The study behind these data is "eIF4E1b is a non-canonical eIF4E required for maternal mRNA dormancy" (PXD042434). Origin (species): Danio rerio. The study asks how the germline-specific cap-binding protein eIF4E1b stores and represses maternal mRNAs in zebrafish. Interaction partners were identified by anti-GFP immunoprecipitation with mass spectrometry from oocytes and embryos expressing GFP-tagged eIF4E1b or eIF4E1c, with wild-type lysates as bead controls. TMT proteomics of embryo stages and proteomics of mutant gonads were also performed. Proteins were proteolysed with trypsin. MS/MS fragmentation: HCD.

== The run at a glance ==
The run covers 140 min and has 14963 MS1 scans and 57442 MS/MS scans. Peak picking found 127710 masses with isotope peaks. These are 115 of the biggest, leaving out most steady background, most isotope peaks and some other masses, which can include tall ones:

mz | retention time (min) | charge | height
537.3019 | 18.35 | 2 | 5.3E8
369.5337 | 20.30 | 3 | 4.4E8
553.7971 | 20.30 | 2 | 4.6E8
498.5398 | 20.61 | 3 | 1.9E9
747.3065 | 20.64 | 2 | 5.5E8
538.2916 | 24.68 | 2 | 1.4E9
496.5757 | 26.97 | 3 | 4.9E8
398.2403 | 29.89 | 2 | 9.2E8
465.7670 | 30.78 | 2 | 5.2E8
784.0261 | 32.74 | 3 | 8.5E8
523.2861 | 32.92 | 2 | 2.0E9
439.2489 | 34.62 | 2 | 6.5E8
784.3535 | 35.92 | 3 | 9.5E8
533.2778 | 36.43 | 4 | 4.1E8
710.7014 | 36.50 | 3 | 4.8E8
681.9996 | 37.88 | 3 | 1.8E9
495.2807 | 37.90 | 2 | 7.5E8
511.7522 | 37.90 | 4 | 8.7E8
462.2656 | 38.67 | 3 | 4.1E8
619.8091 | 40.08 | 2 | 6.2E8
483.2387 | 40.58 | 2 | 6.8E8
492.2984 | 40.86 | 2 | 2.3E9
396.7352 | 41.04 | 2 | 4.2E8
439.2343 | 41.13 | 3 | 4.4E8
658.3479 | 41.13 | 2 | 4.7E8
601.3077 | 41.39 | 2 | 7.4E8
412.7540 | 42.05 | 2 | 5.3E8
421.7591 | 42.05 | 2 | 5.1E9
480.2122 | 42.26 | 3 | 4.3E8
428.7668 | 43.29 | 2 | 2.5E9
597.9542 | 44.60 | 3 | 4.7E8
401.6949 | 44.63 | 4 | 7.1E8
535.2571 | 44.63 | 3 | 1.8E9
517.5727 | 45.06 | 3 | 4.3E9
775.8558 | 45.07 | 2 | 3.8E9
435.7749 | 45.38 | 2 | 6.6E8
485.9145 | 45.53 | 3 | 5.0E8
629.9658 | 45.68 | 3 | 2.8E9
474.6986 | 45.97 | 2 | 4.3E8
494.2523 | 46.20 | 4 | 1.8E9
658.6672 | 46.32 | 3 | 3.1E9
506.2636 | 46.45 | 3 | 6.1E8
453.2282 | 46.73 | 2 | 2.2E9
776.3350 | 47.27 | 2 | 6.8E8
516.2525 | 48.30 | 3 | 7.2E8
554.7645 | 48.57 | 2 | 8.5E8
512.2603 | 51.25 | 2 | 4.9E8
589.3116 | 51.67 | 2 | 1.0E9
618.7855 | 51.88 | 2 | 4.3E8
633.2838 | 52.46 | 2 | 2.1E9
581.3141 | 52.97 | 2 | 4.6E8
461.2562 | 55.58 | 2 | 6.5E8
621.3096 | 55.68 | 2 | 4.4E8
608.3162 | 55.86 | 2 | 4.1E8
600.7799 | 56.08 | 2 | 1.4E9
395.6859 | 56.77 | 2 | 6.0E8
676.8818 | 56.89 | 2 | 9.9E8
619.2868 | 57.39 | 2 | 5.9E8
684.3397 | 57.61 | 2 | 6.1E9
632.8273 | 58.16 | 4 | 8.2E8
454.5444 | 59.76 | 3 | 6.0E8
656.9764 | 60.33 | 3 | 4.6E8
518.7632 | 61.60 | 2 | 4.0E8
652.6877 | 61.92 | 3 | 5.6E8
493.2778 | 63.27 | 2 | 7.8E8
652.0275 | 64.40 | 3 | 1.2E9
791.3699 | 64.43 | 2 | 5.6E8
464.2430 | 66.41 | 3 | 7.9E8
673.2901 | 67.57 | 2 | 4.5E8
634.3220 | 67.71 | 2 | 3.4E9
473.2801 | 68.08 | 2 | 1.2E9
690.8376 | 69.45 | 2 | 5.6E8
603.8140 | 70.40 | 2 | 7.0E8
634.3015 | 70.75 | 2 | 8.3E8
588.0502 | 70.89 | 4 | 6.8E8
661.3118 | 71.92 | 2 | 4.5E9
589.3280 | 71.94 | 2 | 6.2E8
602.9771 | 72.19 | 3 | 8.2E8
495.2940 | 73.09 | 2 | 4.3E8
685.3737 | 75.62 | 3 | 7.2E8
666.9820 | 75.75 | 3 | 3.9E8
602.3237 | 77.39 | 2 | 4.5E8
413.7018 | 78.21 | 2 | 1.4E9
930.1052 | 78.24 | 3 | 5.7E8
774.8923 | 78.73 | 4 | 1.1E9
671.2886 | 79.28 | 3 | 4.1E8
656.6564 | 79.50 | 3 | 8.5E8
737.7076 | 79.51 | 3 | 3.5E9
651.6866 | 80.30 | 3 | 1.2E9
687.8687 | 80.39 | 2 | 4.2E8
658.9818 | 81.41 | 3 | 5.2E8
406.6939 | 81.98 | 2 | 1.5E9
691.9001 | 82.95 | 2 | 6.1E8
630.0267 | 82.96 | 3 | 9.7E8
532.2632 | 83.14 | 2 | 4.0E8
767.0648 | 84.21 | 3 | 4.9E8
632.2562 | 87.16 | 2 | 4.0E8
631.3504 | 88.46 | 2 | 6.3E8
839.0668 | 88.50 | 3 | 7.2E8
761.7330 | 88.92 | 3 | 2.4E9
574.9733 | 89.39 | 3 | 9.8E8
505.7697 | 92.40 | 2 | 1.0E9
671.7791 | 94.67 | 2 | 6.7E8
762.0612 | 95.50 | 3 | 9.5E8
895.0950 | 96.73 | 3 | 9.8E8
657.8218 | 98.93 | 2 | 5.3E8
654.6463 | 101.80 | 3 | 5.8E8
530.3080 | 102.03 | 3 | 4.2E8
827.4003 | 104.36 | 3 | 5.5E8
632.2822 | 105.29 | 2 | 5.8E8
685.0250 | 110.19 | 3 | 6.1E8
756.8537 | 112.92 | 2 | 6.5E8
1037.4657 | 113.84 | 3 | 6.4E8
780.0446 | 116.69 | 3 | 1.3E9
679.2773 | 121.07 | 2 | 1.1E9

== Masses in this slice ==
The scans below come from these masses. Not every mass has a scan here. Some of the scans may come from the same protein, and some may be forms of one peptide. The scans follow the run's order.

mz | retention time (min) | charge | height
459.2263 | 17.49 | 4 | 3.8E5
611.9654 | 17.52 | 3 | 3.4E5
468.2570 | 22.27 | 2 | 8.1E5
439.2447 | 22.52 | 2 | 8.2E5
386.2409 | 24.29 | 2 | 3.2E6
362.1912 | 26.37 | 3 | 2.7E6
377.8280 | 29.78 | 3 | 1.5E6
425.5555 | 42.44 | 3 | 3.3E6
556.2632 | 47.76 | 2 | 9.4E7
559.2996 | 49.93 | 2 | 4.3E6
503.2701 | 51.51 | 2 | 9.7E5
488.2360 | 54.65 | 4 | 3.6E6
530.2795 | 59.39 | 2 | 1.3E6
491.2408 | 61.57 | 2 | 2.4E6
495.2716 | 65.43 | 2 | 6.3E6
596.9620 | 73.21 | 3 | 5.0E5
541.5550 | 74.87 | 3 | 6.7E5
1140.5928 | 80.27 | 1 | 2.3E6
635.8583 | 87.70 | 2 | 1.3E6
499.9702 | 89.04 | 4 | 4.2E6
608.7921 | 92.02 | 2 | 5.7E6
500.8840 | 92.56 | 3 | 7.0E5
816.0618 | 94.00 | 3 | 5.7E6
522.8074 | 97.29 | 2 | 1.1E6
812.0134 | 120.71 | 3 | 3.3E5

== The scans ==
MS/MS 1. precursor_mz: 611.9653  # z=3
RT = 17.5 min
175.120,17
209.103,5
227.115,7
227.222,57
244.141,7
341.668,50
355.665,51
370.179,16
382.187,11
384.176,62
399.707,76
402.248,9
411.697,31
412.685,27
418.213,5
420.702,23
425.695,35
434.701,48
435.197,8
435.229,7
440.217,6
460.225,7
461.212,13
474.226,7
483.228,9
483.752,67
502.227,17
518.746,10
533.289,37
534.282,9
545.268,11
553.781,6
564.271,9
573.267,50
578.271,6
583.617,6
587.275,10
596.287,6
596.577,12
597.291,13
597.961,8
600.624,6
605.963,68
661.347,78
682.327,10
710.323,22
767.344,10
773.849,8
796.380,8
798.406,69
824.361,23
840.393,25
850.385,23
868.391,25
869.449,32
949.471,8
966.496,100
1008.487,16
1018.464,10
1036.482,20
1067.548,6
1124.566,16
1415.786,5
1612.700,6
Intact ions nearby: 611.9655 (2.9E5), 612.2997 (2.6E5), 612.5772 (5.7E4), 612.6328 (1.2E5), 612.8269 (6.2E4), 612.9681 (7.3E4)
Ion assignments: 175.12 = y1 +R | 402.25 = y3 +NL | 533.29 = y4 +M | 661.35 = y5 +Q | 798.41 = y6 +H | 399.71 = y6²⁺ | 869.45 = y7 +A | 435.23 = y7²⁺ | 966.50 = y8 +P | 483.75 = y8²⁺ | 1067.55 = y9 +T | 534.28 = y9²⁺ | 1124.57 = y10 +G | 244.14 = b2 +SR | 502.23 = b4 +EE | 573.27 = b5 +A | 710.32 = b6 +H | 355.67 = b6²⁺ | 767.34 = b7 +G | 384.18 = b7²⁺ | 868.39 = b8 +T | 434.70 = b8²⁺ | 483.23 = b9²⁺ +P | 1036.48 = b10 +A | 518.75 = b10²⁺ | 587.28 = b11²⁺ +H | 773.85 = b14²⁺ +QMN | 949.47 = y8-NH3 | 553.78 = y10-H2O²⁺ | 227.12 = b2-NH3 | 850.39 = b8-H2O | 425.70 = b8-H2O²⁺ | 474.23 = b9-H2O²⁺ | 578.27 = b11-H2O²⁺ | 545.27 = a5 | 682.33 = a6 | 1008.49 = a10 | 605.96 = precursor-H2O³⁺ | 209.10 = internal-AH
Possible sequences:
1. SREEAHGTPAHQMNLR, high
Protein: Fermitin family homolog 2 (fermt2, F1Q8X5)

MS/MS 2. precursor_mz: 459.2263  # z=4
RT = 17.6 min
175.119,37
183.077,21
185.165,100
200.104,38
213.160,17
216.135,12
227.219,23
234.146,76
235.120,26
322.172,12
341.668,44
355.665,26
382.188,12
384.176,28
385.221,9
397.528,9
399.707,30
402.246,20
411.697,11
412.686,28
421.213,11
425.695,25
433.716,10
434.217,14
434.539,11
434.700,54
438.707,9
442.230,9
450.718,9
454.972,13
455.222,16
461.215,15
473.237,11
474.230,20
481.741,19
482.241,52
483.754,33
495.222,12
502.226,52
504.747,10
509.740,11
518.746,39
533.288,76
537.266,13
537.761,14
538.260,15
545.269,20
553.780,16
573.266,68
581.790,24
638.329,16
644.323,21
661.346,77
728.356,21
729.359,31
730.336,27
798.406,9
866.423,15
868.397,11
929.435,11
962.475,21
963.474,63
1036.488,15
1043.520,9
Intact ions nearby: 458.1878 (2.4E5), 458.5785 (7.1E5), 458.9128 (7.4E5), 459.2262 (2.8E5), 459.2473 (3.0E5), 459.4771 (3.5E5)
Same neutral mass as scan 1, at another charge and at about the same time. Shared peaks include scan 1's b10²⁺, y1, y3, y4, y5, y6, y6²⁺ and y8²⁺.
Ion assignments: 175.12 = y1 +R | 402.25 = y3 +NL | 533.29 = y4 +M | 661.35 = y5 +Q | 798.41 = y6 +H | 399.71 = y6²⁺ | 483.75 = y8²⁺ +PA | 421.21 = y11³⁺ +HGT | 502.23 = b4 | 573.27 = b5 +A | 355.67 = b6²⁺ +H | 384.18 = b7²⁺ +G | 868.40 = b8 +T | 434.70 = b8²⁺ | 1036.49 = b10 +PA | 518.75 = b10²⁺ | 434.54 = b12³⁺ +HQ | 385.22 = y3-NH3 | 644.32 = y5-NH3 | 553.78 = y10-H2O²⁺ | 425.70 = b8-H2O²⁺ | 509.74 = b10-H2O²⁺ | 474.23 = a4 | 545.27 = a5 | 454.97 = precursor-NH3⁴⁺ | 434.22 = internal-PAHQ | 455.22 = precursor-NH3⁴⁺ iso1
Possible sequences:
1. SREEAHGTPAHQMNLR, high
Protein: Fermitin family homolog 2 (fermt2, F1Q8X5)

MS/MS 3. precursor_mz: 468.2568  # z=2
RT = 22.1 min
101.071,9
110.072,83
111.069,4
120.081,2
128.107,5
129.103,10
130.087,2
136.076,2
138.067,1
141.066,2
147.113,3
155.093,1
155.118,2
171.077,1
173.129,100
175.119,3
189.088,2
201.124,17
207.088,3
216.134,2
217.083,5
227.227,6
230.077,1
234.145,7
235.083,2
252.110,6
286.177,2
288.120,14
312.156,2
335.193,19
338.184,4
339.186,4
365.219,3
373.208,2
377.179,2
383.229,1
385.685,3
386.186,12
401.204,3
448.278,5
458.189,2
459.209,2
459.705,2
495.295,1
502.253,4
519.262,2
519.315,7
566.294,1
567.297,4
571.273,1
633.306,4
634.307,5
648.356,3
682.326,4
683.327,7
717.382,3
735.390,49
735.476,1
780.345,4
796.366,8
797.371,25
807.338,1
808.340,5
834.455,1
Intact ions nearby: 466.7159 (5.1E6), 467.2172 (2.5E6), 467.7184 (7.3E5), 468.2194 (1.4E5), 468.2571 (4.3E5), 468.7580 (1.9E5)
Ion assignments: 147.11 = y1 +K | 234.15 = y2 +S | 335.19 = y3 +T | 448.28 = y4 +I | 519.32 = y5 +A | 648.36 = y6 +E | 735.39 = y7 +S | 834.46 = y8 +V | 201.12 = b2 +TV | 129.10 = y1-H2O | 130.09 = y1-NH3 | 216.13 = y2-H2O | 717.38 = y7-H2O | 173.13 = a2 | 171.08 = internal-TS-H2O | 189.09 = internal-TS | 217.08 = internal-SE | 286.18 = internal-AIT | 288.12 = internal-SEA | 373.21 = internal-AITS | 401.20 = internal-SEAI
Possible sequences:
1. TVSEAITSK, high
Protein: Zona pellucida protein AX 1 precursor (zpax1, A0A8M1PLH2)

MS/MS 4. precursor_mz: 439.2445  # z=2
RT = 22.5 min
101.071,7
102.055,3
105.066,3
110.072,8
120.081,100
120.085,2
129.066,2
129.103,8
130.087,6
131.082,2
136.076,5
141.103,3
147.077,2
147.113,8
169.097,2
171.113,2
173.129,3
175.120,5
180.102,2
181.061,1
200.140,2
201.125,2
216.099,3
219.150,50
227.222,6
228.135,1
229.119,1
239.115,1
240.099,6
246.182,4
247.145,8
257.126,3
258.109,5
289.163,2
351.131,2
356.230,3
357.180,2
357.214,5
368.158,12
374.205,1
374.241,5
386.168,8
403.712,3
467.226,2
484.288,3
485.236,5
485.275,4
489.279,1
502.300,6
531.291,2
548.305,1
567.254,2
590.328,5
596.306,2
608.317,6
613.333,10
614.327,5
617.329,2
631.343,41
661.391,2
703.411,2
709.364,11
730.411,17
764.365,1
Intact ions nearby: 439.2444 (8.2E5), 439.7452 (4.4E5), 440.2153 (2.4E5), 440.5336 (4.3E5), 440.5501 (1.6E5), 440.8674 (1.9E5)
Ion assignments: 147.11 = y1 +K | 246.18 = y2 +V | 374.24 = y3 +Q | 502.30 = y4 +Q | 631.34 = y5 +E | 730.41 = y6 +V | 247.15 = b2 +FV | 129.10 = y1-H2O | 130.09 = y1-NH3 | 356.23 = y3-H2O | 357.21 = y3-NH3 | 484.29 = y4-H2O | 485.28 = y4-NH3 | 613.33 = y5-H2O | 219.15 = a2 | 200.14 = internal-QV-CO | 201.13 = internal-VE-CO | 228.14 = internal-QV | 229.12 = internal-VE | 240.10 = internal-EQ-H2O | 257.13 = internal-QQ | 258.11 = internal-EQ | 357.18 = internal-VEQ | 368.16 = internal-EQQ-H2O | 386.17 = internal-EQQ | 485.24 = internal-VEQQ | 101.07 = Imm-Q | 102.06 = Imm-E | 120.08 = Imm-F
Possible sequences:
1. FVEQQVK, high
Protein: Zona pellucida protein AX 1 precursor (zpax1, A0A8M1PLH2)

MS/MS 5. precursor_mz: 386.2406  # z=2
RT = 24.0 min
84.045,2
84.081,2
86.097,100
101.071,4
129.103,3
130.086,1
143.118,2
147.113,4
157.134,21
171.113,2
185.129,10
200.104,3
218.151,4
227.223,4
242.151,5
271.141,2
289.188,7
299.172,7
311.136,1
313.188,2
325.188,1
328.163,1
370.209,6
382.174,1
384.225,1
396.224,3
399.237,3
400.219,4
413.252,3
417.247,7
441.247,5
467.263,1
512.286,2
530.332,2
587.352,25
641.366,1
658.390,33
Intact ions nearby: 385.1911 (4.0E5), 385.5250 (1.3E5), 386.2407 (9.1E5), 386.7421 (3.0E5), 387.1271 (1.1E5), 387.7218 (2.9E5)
Ion assignments: 147.11 = y1 +K | 218.15 = y2 +A | 289.19 = y3 +A | 417.25 = y4 +Q | 530.33 = y5 +L | 658.39 = y6 +Q | 242.15 = b2 +IQ | 129.10 = y1-H2O | 130.09 = y1-NH3 | 399.24 = y4-H2O | 400.22 = y4-NH3 | 641.37 = y6-NH3 | 200.10 = internal-QA | 271.14 = internal-QAA | 313.19 = internal-LQA | 370.21 = internal-QLQ | 384.23 = internal-LQAA | 441.25 = internal-QLQA | 84.05 = Imm-Q-NH3 | 84.08 = Imm-K-NH3 | 86.10 = Imm-L/I | 101.07 = Imm-Q
Possible sequences:
1. IQLQAAK, fairly high
Protein: Serine/threonine-protein kinase (pim3, E7FB10)

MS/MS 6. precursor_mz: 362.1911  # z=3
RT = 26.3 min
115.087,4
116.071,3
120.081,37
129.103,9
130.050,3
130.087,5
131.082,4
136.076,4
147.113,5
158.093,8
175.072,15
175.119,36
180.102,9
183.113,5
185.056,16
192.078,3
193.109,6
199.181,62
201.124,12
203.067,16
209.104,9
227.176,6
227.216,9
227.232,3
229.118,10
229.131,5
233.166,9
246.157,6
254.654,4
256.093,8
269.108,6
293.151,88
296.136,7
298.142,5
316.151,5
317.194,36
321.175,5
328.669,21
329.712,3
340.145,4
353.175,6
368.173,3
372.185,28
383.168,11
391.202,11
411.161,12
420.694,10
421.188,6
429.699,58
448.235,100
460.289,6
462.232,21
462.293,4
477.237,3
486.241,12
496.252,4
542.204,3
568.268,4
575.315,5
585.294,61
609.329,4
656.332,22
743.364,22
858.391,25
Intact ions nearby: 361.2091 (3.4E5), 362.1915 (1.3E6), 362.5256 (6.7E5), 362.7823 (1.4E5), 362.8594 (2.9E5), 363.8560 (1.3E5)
Ion assignments: 175.12 = y1 +R | 246.16 = y2 +A | 317.19 = y3 +A | 448.24 = y4 +M | 585.29 = y5 +H | 293.15 = y5²⁺ | 656.33 = y6 +A | 328.67 = y6²⁺ | 743.36 = y7 +S | 372.19 = y7²⁺ | 858.39 = y8 +D | 429.70 = y8²⁺ | 486.24 = y9²⁺ +I | 227.18 = b2 +LI | 158.09 = y1-NH3 | 229.13 = y2-NH3 | 568.27 = y5-NH3 | 420.69 = y8-H2O²⁺ | 421.19 = y8-NH3²⁺ | 477.24 = y9-H2O²⁺ | 199.18 = a2 | 175.07 = internal-DS-CO | 185.06 = internal-DS-H2O | 201.12 = internal-ID-CO | 203.07 = internal-DS | 209.10 = internal-AH | 229.12 = internal-ID | 269.11 = internal-HM | 296.14 = internal-SAH | 298.14 = internal-IDS-H2O | 316.15 = internal-IDS | 340.15 = internal-AHM | 411.16 = internal-DSAH
Possible sequences:
1. LIDSAHMAAR, high
Protein: Zona pellucida protein AX 1 precursor (zpax1, A0A8M1PLH2)

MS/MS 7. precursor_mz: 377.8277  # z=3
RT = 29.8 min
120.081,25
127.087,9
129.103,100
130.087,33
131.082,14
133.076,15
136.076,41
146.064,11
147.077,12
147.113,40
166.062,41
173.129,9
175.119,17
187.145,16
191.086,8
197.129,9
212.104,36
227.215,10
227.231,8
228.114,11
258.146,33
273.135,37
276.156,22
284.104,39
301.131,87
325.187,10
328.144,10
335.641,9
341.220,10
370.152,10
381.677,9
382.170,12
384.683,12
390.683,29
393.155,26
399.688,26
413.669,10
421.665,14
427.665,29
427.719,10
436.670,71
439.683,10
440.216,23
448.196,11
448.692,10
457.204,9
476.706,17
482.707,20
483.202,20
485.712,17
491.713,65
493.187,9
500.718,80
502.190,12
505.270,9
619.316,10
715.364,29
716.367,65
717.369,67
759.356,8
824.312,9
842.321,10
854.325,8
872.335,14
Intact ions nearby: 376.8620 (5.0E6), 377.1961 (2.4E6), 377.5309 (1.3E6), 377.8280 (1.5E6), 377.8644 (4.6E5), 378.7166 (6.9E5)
Ion assignments: none made
Possible sequences: not identified

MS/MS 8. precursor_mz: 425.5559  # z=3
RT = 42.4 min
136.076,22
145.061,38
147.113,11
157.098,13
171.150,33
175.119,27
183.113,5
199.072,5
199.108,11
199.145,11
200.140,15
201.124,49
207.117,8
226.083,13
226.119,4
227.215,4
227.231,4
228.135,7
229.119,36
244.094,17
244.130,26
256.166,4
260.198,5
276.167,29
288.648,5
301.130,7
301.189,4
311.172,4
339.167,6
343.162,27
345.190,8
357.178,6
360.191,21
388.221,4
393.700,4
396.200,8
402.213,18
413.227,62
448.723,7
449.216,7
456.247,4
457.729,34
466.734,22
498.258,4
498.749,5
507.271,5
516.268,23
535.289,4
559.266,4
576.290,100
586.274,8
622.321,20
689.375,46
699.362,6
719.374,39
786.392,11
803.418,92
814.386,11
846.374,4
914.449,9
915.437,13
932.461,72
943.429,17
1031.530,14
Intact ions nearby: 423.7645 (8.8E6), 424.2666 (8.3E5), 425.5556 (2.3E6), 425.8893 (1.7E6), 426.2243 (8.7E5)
Ion assignments: 175.12 = y1 +R | 276.17 = y2 +T | 413.23 = y3 +H | 207.12 = y3²⁺ | 576.29 = y4 +Y | 288.65 = y4²⁺ | 689.38 = y5 +L | 345.19 = y5²⁺ | 803.42 = y6 +N | 402.21 = y6²⁺ | 932.46 = y7 +E | 466.73 = y7²⁺ | 1031.53 = y8 +V | 516.27 = y8²⁺ | 145.06 = b2 +SG | 244.13 = b3 +V | 396.20 = y3-NH3 | 559.27 = y4-NH3 | 786.39 = y6-NH3 | 393.70 = y6-NH3²⁺ | 914.45 = y7-H2O | 915.44 = y7-NH3 | 457.73 = y7-H2O²⁺ | 226.12 = b3-H2O | 157.10 = internal-GV | 171.15 = internal-VV-CO | 199.15 = internal-VV | 200.14 = internal-NL-CO | 201.12 = internal-VE-CO | 226.08 = internal-EN-H2O | 228.14 = internal-NL | 229.12 = internal-VE | 244.09 = internal-EN | 256.17 = internal-GVV | 301.13 = internal-YH | 339.17 = internal-ENL-H2O | 343.16 = internal-VEN | 357.18 = internal-ENL | 456.25 = internal-VENL | 136.08 = Imm-Y
Possible sequences:
1. SGVVENLYHTR, high
Protein: Zona pellucida protein AX 1 precursor (zpax1, A0A8M1PLH2)

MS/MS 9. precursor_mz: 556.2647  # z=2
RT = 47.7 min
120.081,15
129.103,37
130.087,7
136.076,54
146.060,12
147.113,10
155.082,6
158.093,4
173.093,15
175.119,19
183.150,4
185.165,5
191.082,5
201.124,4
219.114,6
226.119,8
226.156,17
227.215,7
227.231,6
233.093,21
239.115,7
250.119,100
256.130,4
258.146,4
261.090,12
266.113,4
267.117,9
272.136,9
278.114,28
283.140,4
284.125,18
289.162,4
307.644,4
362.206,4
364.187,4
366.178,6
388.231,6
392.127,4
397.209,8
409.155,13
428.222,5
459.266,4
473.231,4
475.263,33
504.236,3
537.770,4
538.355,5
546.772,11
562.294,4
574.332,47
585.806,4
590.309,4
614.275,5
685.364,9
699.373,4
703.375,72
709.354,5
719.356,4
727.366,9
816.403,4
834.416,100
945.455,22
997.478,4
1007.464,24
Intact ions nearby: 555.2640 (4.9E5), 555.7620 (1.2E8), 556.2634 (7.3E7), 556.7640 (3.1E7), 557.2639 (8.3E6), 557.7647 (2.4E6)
Ion assignments: 175.12 = y1 +R | 289.16 = y2 +N | 388.23 = y3 +V | 475.26 = y4 +S | 574.33 = y5 +V | 703.38 = y6 +E | 834.42 = y7 +M | 997.48 = y8 +Y | 278.11 = b2 +NY | 409.16 = b3 +M | 158.09 = y1-NH3 | 272.14 = y2-NH3 | 685.36 = y6-H2O | 816.40 = y7-H2O | 261.09 = b2-NH3 | 392.13 = b3-NH3 | 250.12 = a2 | 136.08 = Imm-Y
Possible sequences:
1. NYMEVSVNR, high
Protein: Zona pellucida protein AX 1 precursor (zpax1, A0A8M1PLH2)

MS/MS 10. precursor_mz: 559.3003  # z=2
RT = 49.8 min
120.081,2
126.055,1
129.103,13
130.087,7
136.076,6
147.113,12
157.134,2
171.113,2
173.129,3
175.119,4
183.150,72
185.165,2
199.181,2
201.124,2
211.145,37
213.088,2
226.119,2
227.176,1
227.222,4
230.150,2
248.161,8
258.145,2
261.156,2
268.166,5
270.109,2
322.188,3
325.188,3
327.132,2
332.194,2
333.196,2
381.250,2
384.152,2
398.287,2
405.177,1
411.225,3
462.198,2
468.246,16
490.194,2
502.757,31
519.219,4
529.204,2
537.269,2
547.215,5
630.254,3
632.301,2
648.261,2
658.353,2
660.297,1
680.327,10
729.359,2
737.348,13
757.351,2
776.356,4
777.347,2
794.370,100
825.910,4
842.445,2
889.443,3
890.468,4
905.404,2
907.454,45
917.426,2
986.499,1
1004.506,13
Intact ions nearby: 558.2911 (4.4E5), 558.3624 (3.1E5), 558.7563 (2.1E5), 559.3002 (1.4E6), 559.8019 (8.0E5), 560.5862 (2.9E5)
Ion assignments: 147.11 = y1 +K | 248.16 = y2 +T | 411.23 = y3 +Y | 468.25 = y4 +G | 680.33 = y6 +PD | 737.35 = y7 +G | 794.37 = y8 +G | 907.45 = y9 +I | 1004.51 = y10 +P | 502.76 = y10²⁺ | 211.15 = b2 +LP | 381.25 = b4 +IG | 129.10 = y1-H2O | 130.09 = y1-NH3 | 230.15 = y2-H2O | 776.36 = y8-H2O | 777.35 = y8-NH3 | 889.44 = y9-H2O | 986.50 = y10-H2O | 183.15 = a2 | 171.11 = internal-IG | 213.09 = internal-PD | 268.17 = internal-PIG | 270.11 = internal-GPD | 325.19 = internal-PIGG | 327.13 = internal-GGPD | 537.27 = internal-PIGGPD | 136.08 = Imm-Y
Possible sequences:
1. LPIGGPDGYTK, high
Protein: Zona pellucida protein AX 1 precursor (zpax1, A0A8M1PLH2)

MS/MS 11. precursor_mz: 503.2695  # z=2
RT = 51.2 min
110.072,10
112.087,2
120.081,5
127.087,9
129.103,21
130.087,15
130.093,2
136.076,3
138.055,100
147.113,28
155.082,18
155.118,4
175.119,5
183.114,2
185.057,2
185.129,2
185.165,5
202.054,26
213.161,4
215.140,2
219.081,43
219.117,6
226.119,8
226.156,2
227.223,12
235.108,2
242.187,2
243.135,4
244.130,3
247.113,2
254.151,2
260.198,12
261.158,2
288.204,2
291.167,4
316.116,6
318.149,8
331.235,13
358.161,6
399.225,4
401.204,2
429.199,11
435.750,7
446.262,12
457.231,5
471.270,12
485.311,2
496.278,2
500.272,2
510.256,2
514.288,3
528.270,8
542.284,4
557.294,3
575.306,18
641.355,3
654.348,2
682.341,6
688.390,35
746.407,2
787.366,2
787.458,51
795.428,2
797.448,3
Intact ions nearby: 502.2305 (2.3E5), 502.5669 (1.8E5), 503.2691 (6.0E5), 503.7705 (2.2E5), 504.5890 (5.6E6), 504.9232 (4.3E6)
Ion assignments: 147.11 = y1 +K | 260.20 = y2 +L | 331.24 = y3 +A | 446.26 = y4 +D | 575.31 = y5 +E | 688.39 = y6 +L | 787.46 = y7 +V | 219.08 = b2 +AM(+15.99) | 318.15 = b3 +V | 129.10 = y1-H2O | 130.09 = y1-NH3 | 242.19 = y2-H2O | 557.29 = y5-H2O | 155.08 = b2-CH4SO | 254.15 = b3-CH4SO | 496.28 = b5-CH4SO | 682.34 = b7-CH4SO | 795.43 = b8-CH4SO | 471.27 = precursor-CH4SO²⁺ | 316.12 = internal-EDA | 358.16 = internal-LED | 429.20 = internal-LEDA | 457.23 = internal-VLED
Possible sequences:
1. AM(+15.99)VLEDALK, high
Protein: Zona pellucida protein AX 1 precursor (zpax1, A0A8M1PLH2)

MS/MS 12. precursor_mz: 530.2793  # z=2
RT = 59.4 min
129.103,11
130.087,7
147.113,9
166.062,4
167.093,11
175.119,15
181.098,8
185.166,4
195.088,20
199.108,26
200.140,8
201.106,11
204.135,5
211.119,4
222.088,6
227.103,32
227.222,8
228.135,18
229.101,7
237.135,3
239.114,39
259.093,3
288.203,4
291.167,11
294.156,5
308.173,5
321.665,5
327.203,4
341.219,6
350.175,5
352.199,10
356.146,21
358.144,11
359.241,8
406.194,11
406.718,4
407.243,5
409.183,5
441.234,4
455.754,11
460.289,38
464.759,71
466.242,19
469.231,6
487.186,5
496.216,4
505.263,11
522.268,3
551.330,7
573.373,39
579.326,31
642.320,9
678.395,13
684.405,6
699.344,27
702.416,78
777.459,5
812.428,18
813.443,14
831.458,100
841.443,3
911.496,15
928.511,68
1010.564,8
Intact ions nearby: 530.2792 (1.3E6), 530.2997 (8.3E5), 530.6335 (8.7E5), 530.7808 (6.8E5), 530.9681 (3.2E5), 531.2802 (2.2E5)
Ion assignments: 175.12 = y1 +R | 288.20 = y2 +L | 359.24 = y3 +A | 460.29 = y4 +T | 573.37 = y5 +I | 702.42 = y6 +E | 831.46 = y7 +E | 928.51 = y8 +P | 464.76 = y8²⁺ | 229.10 = b2 +MP | 358.14 = b3 +E | 487.19 = b4 +E | 684.41 = y6-H2O | 813.44 = y7-H2O | 455.75 = y8-H2O²⁺ | 201.11 = a2 | 199.11 = internal-PE-CO | 227.10 = internal-PE | 259.09 = internal-EE | 356.15 = internal-PEE | 469.23 = internal-PEEI
Possible sequences:
1. MPEEITALR, high
Protein: Zona pellucida protein AX 1 precursor (zpax1, A0A8M1PLH2)

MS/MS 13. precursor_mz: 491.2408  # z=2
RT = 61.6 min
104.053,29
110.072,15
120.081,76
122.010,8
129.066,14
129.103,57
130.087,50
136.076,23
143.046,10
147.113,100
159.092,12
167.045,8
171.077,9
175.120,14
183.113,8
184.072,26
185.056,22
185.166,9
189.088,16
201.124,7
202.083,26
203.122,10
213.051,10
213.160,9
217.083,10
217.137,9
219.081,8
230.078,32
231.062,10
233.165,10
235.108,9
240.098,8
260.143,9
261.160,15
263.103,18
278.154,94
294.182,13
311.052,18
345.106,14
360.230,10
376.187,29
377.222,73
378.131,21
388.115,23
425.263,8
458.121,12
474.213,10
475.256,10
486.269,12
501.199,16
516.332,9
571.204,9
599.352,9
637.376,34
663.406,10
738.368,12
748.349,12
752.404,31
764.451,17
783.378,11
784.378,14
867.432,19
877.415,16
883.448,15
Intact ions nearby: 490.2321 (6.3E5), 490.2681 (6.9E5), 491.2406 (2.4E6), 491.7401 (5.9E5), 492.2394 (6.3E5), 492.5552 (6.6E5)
Ion assignments: 147.11 = y1 +K | 278.15 = y2 +M | 377.22 = y3 +V | 637.38 = y5 +FI | 752.40 = y6 +D | 867.43 = y7 +D | 230.08 = b2 +ND | 345.11 = b3 +D | 129.10 = y1-H2O | 130.09 = y1-NH3 | 260.14 = y2-H2O | 213.05 = b2-NH3 | 202.08 = a2 | 185.17 = internal-IV-CO | 213.16 = internal-IV | 231.06 = internal-DD | 233.17 = internal-FI-CO | 235.11 = internal-DF-CO | 261.16 = internal-FI | 263.10 = internal-DF | 360.23 = internal-FIV | 376.19 = internal-DFI | 378.13 = internal-DDF | 475.26 = internal-DFIV | 104.05 = Imm-M | 120.08 = Imm-F
Possible sequences:
1. NDDFIVMK, high
Protein: Zona pellucida protein AX 1 precursor (zpax1, A0A8M1PLH2)

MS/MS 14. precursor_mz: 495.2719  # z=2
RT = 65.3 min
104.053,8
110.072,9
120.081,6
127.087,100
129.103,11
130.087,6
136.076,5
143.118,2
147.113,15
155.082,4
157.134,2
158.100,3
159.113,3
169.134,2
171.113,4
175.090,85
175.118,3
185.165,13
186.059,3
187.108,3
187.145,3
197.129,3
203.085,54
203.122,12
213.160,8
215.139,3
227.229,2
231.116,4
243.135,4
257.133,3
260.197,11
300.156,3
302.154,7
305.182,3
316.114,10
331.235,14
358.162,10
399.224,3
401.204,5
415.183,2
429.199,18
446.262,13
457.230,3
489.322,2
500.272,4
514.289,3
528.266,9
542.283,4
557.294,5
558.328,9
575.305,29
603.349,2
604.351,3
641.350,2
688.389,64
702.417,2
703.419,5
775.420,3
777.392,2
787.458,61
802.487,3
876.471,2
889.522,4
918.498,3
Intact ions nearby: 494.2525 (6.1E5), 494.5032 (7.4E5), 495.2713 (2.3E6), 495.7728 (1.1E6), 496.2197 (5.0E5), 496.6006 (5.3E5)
Relative to scan 11, the neutral mass is about 16.00 Da lighter. The peaks in common include scan 11's y1, y2, y3, y4, y5, y6 and y7. Moved by the same mass: scan 11's b2 to 203.09, b3 to 302.15.
Ion assignments: 147.11 = y1 +K | 260.20 = y2 +L | 331.24 = y3 +A | 446.26 = y4 +D | 575.31 = y5 +E | 688.39 = y6 +L | 787.46 = y7 +V | 918.50 = y8 +M | 203.09 = b2 +AM | 302.15 = b3 +V | 129.10 = y1-H2O | 130.09 = y1-NH3 | 557.29 = y5-H2O | 175.09 = a2 | 185.17 = internal-VL-CO | 203.12 = internal-MV-CO | 213.16 = internal-VL | 215.14 = internal-LE-CO | 231.12 = internal-MV | 243.14 = internal-LE | 300.16 = internal-DAL | 316.11 = internal-EDA | 358.16 = internal-LED | 429.20 = internal-LEDA | 457.23 = internal-VLED | 104.05 = Imm-M
Possible sequences:
1. AMVLEDALK, high
Protein: Zona pellucida protein AX 1 precursor (zpax1, A0A8M1PLH2)

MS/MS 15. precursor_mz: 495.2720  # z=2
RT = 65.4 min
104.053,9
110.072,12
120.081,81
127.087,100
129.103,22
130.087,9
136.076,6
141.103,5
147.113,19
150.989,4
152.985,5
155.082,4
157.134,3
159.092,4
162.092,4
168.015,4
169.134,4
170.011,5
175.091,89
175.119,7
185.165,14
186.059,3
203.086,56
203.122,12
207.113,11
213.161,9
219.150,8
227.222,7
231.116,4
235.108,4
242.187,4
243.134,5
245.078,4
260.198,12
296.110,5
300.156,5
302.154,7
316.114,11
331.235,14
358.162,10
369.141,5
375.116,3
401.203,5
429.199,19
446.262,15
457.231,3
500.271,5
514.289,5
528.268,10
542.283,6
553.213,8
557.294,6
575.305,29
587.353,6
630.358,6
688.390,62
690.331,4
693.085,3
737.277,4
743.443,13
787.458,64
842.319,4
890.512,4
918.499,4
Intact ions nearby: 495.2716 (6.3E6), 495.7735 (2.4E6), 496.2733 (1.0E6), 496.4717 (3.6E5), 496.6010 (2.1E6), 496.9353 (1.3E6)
Same precursor as scan 14 and at about the same time. Shared peaks include that scan's y1, y2, y3, y4, y5, y6, y7 and y8.
Ion assignments: 147.11 = y1 +K | 260.20 = y2 +L | 331.24 = y3 +A | 446.26 = y4 +D | 575.31 = y5 +E | 688.39 = y6 +L | 787.46 = y7 +V | 918.50 = y8 +M | 203.09 = b2 +AM | 302.15 = b3 +V | 129.10 = y1-H2O | 130.09 = y1-NH3 | 242.19 = y2-H2O | 557.29 = y5-H2O | 175.09 = a2 | 185.17 = internal-VL-CO | 203.12 = internal-MV-CO | 213.16 = internal-VL | 231.12 = internal-MV | 243.13 = internal-LE | 245.08 = internal-ED | 300.16 = internal-DAL | 316.11 = internal-EDA | 358.16 = internal-LED | 429.20 = internal-LEDA | 457.23 = internal-VLED | 104.05 = Imm-M
Possible sequences:
1. AMVLEDALK, high
Protein: Zona pellucida protein AX 1 precursor (zpax1, A0A8M1PLH2)

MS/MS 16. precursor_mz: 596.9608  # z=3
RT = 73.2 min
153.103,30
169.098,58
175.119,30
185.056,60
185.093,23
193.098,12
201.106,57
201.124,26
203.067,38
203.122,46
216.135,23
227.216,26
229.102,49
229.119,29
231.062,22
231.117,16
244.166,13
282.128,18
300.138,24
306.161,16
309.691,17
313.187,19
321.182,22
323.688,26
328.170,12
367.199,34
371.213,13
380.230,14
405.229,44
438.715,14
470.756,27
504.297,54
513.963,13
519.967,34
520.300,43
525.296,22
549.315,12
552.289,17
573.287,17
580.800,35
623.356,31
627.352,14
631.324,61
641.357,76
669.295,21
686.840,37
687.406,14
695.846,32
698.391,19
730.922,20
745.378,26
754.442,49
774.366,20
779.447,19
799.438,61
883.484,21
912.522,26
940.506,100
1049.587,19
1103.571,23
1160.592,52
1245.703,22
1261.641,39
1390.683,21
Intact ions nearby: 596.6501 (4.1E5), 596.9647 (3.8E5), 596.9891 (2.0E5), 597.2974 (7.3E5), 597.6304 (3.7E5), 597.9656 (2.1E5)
Ion assignments: 175.12 = y1 +R | 306.16 = y2 +M | 405.23 = y3 +V | 504.30 = y4 +V | 641.36 = y5 +H | 321.18 = y5²⁺ | 754.44 = y6 +L | 883.48 = y7 +E | 940.51 = y8 +G | 470.76 = y8²⁺ | 1103.57 = y9 +Y | 552.29 = y9²⁺ | 1160.59 = y10 +G | 580.80 = y10²⁺ | 1261.64 = y11 +T | 631.32 = y11²⁺ | 1390.68 = y12 +E | 695.85 = y12²⁺ | 745.38 = y13²⁺ +V | 573.29 = y15³⁺ +PM | 169.10 = b2 +AP | 300.14 = b3 +M | 686.84 = y12-H2O²⁺ | 282.13 = b3-H2O | 201.11 = internal-PM-CO | 201.12 = internal-VE-CO | 203.12 = internal-MV-CO | 229.10 = internal-PM | 229.12 = internal-VE | 231.12 = internal-MV | 328.17 = internal-PMV
Possible sequences:
1. APMVETGYGELHVVMR, fairly high
Protein: Zona pellucida protein AX 1 precursor (zpax1, A0A8M1PLH2)

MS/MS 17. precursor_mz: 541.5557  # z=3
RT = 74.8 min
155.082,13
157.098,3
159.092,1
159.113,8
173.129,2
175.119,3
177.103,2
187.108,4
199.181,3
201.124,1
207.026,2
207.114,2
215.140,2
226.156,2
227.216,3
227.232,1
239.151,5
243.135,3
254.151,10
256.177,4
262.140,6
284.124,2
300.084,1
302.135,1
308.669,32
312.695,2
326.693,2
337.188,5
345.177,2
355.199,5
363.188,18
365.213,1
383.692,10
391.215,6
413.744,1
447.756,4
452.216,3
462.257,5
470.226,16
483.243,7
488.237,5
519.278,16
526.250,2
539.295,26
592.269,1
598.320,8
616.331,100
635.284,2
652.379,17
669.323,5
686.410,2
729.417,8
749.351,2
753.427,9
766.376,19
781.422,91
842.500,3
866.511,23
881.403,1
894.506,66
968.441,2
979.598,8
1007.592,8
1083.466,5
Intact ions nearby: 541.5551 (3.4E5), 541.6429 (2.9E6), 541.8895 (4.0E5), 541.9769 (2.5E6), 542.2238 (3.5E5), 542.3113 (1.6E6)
Ion assignments: 175.12 = y1 +R | 483.24 = y4 +GNH | 669.32 = y5 +W | 766.38 = y6 +P | 383.69 = y6²⁺ | 881.40 = y7 +D | 968.44 = y8 +S | 1083.47 = y9 +D | 635.28 = y11²⁺ +SV | 207.03 = b2 +C[+45.9877]G | 749.35 = y6-NH3 | 159.09 = Imm-W
Possible sequences:
1. C[+45.9877]GFSVDSDPWGNHR, fairly high
Protein: Zona pellucida protein AX 1 precursor (zpax1, A0A8M1PLH2)

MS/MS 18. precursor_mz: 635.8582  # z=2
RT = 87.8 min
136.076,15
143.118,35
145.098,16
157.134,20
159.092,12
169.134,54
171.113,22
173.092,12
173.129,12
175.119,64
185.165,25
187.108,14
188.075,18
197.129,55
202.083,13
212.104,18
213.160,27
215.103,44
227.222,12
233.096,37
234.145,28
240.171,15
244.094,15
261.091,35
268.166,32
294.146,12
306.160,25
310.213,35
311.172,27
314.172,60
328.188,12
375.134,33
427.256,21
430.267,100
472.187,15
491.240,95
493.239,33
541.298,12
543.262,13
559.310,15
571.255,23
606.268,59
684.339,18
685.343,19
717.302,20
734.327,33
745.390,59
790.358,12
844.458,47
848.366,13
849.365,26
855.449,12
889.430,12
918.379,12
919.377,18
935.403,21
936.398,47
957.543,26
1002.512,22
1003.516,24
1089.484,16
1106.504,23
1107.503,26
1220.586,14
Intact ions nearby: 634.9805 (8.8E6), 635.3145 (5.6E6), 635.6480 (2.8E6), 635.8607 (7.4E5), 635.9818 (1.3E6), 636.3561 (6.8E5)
Ion assignments: 234.15 = y2 +SK | 430.27 = y4 +PV | 559.31 = y5 +E | 745.39 = y6 +W | 844.46 = y7 +V | 957.54 = y8 +L | 215.10 = b2 +VD | 314.17 = b3 +V | 427.26 = b4 +L | 541.30 = y5-H2O | 187.11 = a2 | 328.19 = internal-DVL | 159.09 = Imm-W
Possible sequences:
1. VDVLVWEPVSK, high
Protein: Zona pellucida protein AX 1 precursor (zpax1, A0A8M1PLH2)

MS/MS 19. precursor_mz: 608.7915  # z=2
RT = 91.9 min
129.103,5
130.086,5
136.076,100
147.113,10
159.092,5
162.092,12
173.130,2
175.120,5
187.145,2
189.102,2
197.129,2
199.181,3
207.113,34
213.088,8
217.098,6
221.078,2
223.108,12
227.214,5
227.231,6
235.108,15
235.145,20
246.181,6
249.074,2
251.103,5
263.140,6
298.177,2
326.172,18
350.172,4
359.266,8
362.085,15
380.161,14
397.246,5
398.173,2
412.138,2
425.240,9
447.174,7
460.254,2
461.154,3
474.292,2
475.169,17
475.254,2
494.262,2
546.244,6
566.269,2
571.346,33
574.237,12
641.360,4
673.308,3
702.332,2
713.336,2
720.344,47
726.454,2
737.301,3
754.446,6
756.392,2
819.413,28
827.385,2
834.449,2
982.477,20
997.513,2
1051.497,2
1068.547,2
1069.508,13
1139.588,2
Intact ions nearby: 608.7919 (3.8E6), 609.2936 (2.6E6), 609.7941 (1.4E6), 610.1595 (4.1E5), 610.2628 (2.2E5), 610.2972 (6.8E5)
Ion assignments: 147.11 = y1 +K | 246.18 = y2 +V | 359.27 = y3 +L | 474.29 = y4 +D | 571.35 = y5 +P | 720.34 = y6 +C[+45.9877] | 819.41 = y7 +V | 982.48 = y8 +Y | 1069.51 = y9 +S | 235.11 = b2 +FS | 398.17 = b3 +Y | 129.10 = y1-H2O | 130.09 = y1-NH3 | 702.33 = y6-H2O | 1051.50 = y9-H2O | 217.10 = b2-H2O | 380.16 = b3-H2O | 207.11 = a2 | 213.09 = internal-PD | 221.08 = internal-VC[+45.9877]-CO | 223.11 = internal-SY-CO | 235.15 = internal-YV-CO | 249.07 = internal-VC[+45.9877] | 251.10 = internal-SY | 263.14 = internal-YV | 326.17 = internal-PDL | 350.17 = internal-SYV | 362.09 = internal-C[+45.9877]PD | 412.14 = internal-YVC[+45.9877] | 425.24 = internal-PDLV | 461.15 = internal-VC[+45.9877]PD | 475.17 = internal-C[+45.9877]PDL | 136.08 = Imm-Y
Possible sequences:
1. FSYVC[+45.9877]PDLVK, fairly high
Protein: Actin-related protein 3 (actr3, Q6PUQ3)
Probably mixed in: LLGYQLAAYFDKPTAR [z=3] - 175.12 = y1 | 834.45 = y7 | 997.51 = y8 | 1068.55 = y9 | 1139.59 = y10

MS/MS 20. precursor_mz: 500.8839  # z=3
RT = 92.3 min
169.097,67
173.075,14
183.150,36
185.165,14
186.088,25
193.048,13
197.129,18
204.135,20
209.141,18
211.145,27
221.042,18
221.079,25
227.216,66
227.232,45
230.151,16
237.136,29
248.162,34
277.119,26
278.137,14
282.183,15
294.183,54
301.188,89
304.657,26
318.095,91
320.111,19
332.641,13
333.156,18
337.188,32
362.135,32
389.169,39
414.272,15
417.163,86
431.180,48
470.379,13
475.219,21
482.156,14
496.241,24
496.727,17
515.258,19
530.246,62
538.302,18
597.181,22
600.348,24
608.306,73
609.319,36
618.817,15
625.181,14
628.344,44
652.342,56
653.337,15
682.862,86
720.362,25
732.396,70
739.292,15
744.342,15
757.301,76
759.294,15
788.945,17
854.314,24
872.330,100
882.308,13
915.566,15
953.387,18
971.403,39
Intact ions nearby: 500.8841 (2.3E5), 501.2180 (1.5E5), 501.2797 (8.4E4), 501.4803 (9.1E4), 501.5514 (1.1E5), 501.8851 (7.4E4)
Ion assignments: 248.16 = y2 +TK | 608.31 = y6 | 304.66 = y6²⁺ | 757.30 = y7 +C[+45.9877] | 872.33 = y8 +D | 971.40 = y9 +V | 211.15 = b2 +LP | 282.18 = b3 +A | 431.18 = b4 +C[+45.9877] | 530.25 = b5 +V | 744.34 = b7 +VD | 230.15 = y2-H2O | 739.29 = y7-H2O | 854.31 = y8-H2O | 953.39 = y9-H2O | 183.15 = a2 | 318.10 = internal-PAC[+45.9877] | 320.11 = internal-AC[+45.9877]V | 417.16 = internal-PAC[+45.9877]V
Possible sequences:
1. LPAC[+45.9877]VVDC[+45.9877]GT[-18.0106]GYTK, very low
2. LPAC[+45.9877]VVDC[+45.9877]GTGYT[-18.0106]K, very low
Positional isomers that this scan does not fully resolve.
Protein: Actin-related protein 3 (actr3, Q6PUQ3), if the peptide is right

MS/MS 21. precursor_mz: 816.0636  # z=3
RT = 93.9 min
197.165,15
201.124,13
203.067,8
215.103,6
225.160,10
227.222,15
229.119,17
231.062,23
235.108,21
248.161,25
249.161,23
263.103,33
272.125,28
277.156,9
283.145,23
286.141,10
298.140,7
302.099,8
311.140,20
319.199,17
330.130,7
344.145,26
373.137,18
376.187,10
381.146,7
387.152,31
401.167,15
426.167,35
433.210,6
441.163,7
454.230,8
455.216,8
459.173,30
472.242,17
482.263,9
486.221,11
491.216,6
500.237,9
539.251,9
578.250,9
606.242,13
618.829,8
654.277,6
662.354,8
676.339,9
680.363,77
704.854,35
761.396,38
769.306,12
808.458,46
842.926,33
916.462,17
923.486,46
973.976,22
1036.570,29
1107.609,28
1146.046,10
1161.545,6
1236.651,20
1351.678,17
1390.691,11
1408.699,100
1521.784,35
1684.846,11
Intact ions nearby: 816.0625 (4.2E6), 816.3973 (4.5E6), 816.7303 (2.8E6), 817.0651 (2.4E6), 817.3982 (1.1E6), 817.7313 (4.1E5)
Ion assignments: 248.16 = y2 +TK | 319.20 = y3 +A | 482.26 = y4 +Y | 680.36 = y6 +PT | 808.46 = y7 +K | 923.49 = y8 +D | 1036.57 = y9 +I | 1107.61 = y10 +A | 1236.65 = y11 +E | 618.83 = y11²⁺ | 1351.68 = y12 +D | 676.34 = y12²⁺ | 1408.70 = y13 +G | 704.85 = y13²⁺ | 1521.78 = y14 +I | 761.40 = y14²⁺ | 1684.85 = y15 +Y | 842.93 = y15²⁺ | 916.46 = y16²⁺ +F | 973.98 = y17²⁺ +D | 272.13 = b3 +GVD | 387.15 = b4 +D | 500.24 = b5 +L | 662.35 = y6-H2O | 1390.69 = y13-H2O | 472.24 = a5 | 201.12 = internal-DL-CO | 203.07 = internal-DD-CO | 215.10 = internal-VD | 229.12 = internal-DL | 231.06 = internal-DD | 235.11 = internal-YA | 249.16 = internal-YI-CO | 263.10 = internal-DF | 277.16 = internal-YI | 283.15 = internal-FY-CO | 286.14 = internal-IGD | 302.10 = internal-GDE | 311.14 = internal-FY | 330.13 = internal-VDD | 344.15 = internal-DDL | 373.14 = internal-GDEA | 376.19 = internal-LDF | 426.17 = internal-DFY | 433.21 = internal-PTYA | 459.17 = internal-DDLD | 491.22 = internal-DLDF | 539.25 = internal-LDFY
Possible sequences:
1. GVDDLDFYIGDEAIDKPTYATK, high
Protein: Actin-related protein 3 (actr3, Q6PUQ3)

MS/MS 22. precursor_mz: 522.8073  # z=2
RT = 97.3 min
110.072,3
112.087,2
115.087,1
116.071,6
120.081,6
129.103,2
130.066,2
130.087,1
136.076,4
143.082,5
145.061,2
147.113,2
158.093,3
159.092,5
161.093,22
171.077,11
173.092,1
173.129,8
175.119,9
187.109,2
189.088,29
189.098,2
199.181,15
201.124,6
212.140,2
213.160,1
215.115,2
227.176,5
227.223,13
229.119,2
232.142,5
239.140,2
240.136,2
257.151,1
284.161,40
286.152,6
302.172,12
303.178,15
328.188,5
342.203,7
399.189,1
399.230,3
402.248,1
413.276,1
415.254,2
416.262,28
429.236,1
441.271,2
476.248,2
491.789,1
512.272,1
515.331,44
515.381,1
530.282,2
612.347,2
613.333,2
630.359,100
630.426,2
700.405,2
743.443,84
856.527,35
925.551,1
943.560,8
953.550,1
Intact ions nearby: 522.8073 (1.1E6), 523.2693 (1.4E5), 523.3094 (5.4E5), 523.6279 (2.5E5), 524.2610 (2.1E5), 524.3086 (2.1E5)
Ion assignments: 175.12 = y1 +R | 232.14 = y2 +G | 303.18 = y3 +A | 416.26 = y4 +I | 515.33 = y5 +V | 630.36 = y6 +D | 743.44 = y7 +L | 856.53 = y8 +L | 943.56 = y9 +S | 189.09 = b2 +TS | 302.17 = b3 +L | 415.25 = b4 +L | 530.28 = b5 +D | 158.09 = y1-NH3 | 215.12 = y2-NH3 | 286.15 = y3-NH3 | 612.35 = y6-H2O | 613.33 = y6-NH3 | 925.55 = y9-H2O | 171.08 = b2-H2O | 284.16 = b3-H2O | 512.27 = b5-H2O | 161.09 = a2 | 173.13 = internal-SL-CO | 199.18 = internal-LL-CO | 201.12 = internal-SL | 213.16 = internal-VI | 227.18 = internal-LL | 229.12 = internal-LD | 328.19 = internal-LDV | 342.20 = internal-LLD | 429.24 = internal-SLLD | 441.27 = internal-LLDV | 112.09 = Imm-R-NH3
Possible sequences:
1. TSLLDVIAGR, high
Protein: Broad substrate specificity ATP-binding cassette transporter ABCG2c isoform X1 (abcg2c, A0A8M2B3F2)

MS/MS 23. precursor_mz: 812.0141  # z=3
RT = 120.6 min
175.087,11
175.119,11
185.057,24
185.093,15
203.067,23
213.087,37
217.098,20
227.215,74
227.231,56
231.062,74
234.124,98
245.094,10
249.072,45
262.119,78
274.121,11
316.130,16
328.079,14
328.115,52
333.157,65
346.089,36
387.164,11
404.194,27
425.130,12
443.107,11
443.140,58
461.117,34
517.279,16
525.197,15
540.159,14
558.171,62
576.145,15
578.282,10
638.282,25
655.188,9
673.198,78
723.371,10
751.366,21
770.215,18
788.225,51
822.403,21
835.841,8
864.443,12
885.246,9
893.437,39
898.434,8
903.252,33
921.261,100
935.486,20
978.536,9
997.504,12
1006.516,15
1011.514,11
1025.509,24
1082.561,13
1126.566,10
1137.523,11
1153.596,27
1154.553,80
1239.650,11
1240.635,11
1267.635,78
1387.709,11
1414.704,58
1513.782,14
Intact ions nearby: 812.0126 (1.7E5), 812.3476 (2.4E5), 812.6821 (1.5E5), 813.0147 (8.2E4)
Ion assignments: 249.07 = y2 +DD | 921.26 = y8 | 262.12 = b2 +NF | 333.16 = b3 +A | 404.19 = b4 +A | 517.28 = b5 +L | 1025.51 = b9 | 1154.55 = b10 +E | 1267.64 = b11 +I | 1414.70 = b12 +F | 1513.78 = b13 +V | 231.06 = y2-H2O | 346.09 = y3-H2O | 461.12 = y4-H2O | 576.15 = y5-H2O | 903.25 = y8-H2O | 245.09 = b2-NH3 | 316.13 = b3-NH3 | 387.16 = b4-NH3 | 1137.52 = b10-NH3 | 234.12 = a2 | 185.09 = internal-PD-CO | 213.09 = internal-PD | 328.12 = internal-PDD | 443.14 = internal-PDDD | 525.20 = internal-EEHE | 558.17 = internal-PDDDD | 673.20 = internal-PDDDDD
Possible sequences:
1. NFAALLEEHEIFVPDDDDDDD, high
Protein: Essential MCU regulator, mitochondrial (smdt1b, A0A0J9YJ98)

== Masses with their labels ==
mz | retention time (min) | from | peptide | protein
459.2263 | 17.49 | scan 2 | SREEAHGTPAHQMNLR | fermt2
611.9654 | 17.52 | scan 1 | SREEAHGTPAHQMNLR | fermt2
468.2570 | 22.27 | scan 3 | TVSEAITSK | zpax1
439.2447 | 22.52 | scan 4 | FVEQQVK | zpax1
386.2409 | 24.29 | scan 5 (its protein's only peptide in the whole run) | IQLQAAK | pim3 (rests on one peptide)
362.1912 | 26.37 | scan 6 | LIDSAHMAAR | zpax1
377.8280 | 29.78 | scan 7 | no label | -
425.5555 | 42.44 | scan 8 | SGVVENLYHTR | zpax1
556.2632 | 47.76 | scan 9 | NYMEVSVNR | zpax1
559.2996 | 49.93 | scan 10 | LPIGGPDGYTK | zpax1
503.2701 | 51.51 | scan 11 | AM(+15.99)VLEDALK | zpax1
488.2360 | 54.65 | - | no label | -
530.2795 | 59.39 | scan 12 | MPEEITALR | zpax1
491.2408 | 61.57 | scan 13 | NDDFIVMK | zpax1
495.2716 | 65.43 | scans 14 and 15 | AMVLEDALK | zpax1
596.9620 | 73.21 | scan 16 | APMVETGYGELHVVMR | zpax1
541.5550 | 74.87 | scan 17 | C[+45.9877]GFSVDSDPWGNHR | zpax1
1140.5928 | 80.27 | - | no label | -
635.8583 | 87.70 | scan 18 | VDVLVWEPVSK | zpax1
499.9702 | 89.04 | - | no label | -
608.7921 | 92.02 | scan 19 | FSYVC[+45.9877]PDLVK | actr3
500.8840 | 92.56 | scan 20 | LPAC[+45.9877]VVDC[+45.9877]GT[-18.0106]GYTK (only a guess) | actr3, if the peptide is right
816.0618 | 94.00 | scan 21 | GVDDLDFYIGDEAIDKPTYATK | actr3
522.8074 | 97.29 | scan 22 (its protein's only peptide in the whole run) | TSLLDVIAGR | abcg2c (rests on one peptide)
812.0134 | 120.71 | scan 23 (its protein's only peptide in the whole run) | NFAALLEEHEIFVPDDDDDDD | smdt1b (rests on one peptide)

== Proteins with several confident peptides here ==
- Scans 3, 4, 6, 8, 9, 10, 11, 12, 13, 14, 15, 16, 17 and 18: 12 peptides of Zona pellucida protein AX 1 precursor (zpax1, A0A8M1PLH2). These scans cover residues 22-28, 88-101, 159-176, 194-202, 217-225, 323-332, 339-368, 595-605 and 740-755 of its 927 residues.
- Scans 19 and 21: 2 peptides of Actin-related protein 3 (actr3, Q6PUQ3). These scans cover residues 54-75 and 231-240 of its 418 residues. Scan 20 may belong here too.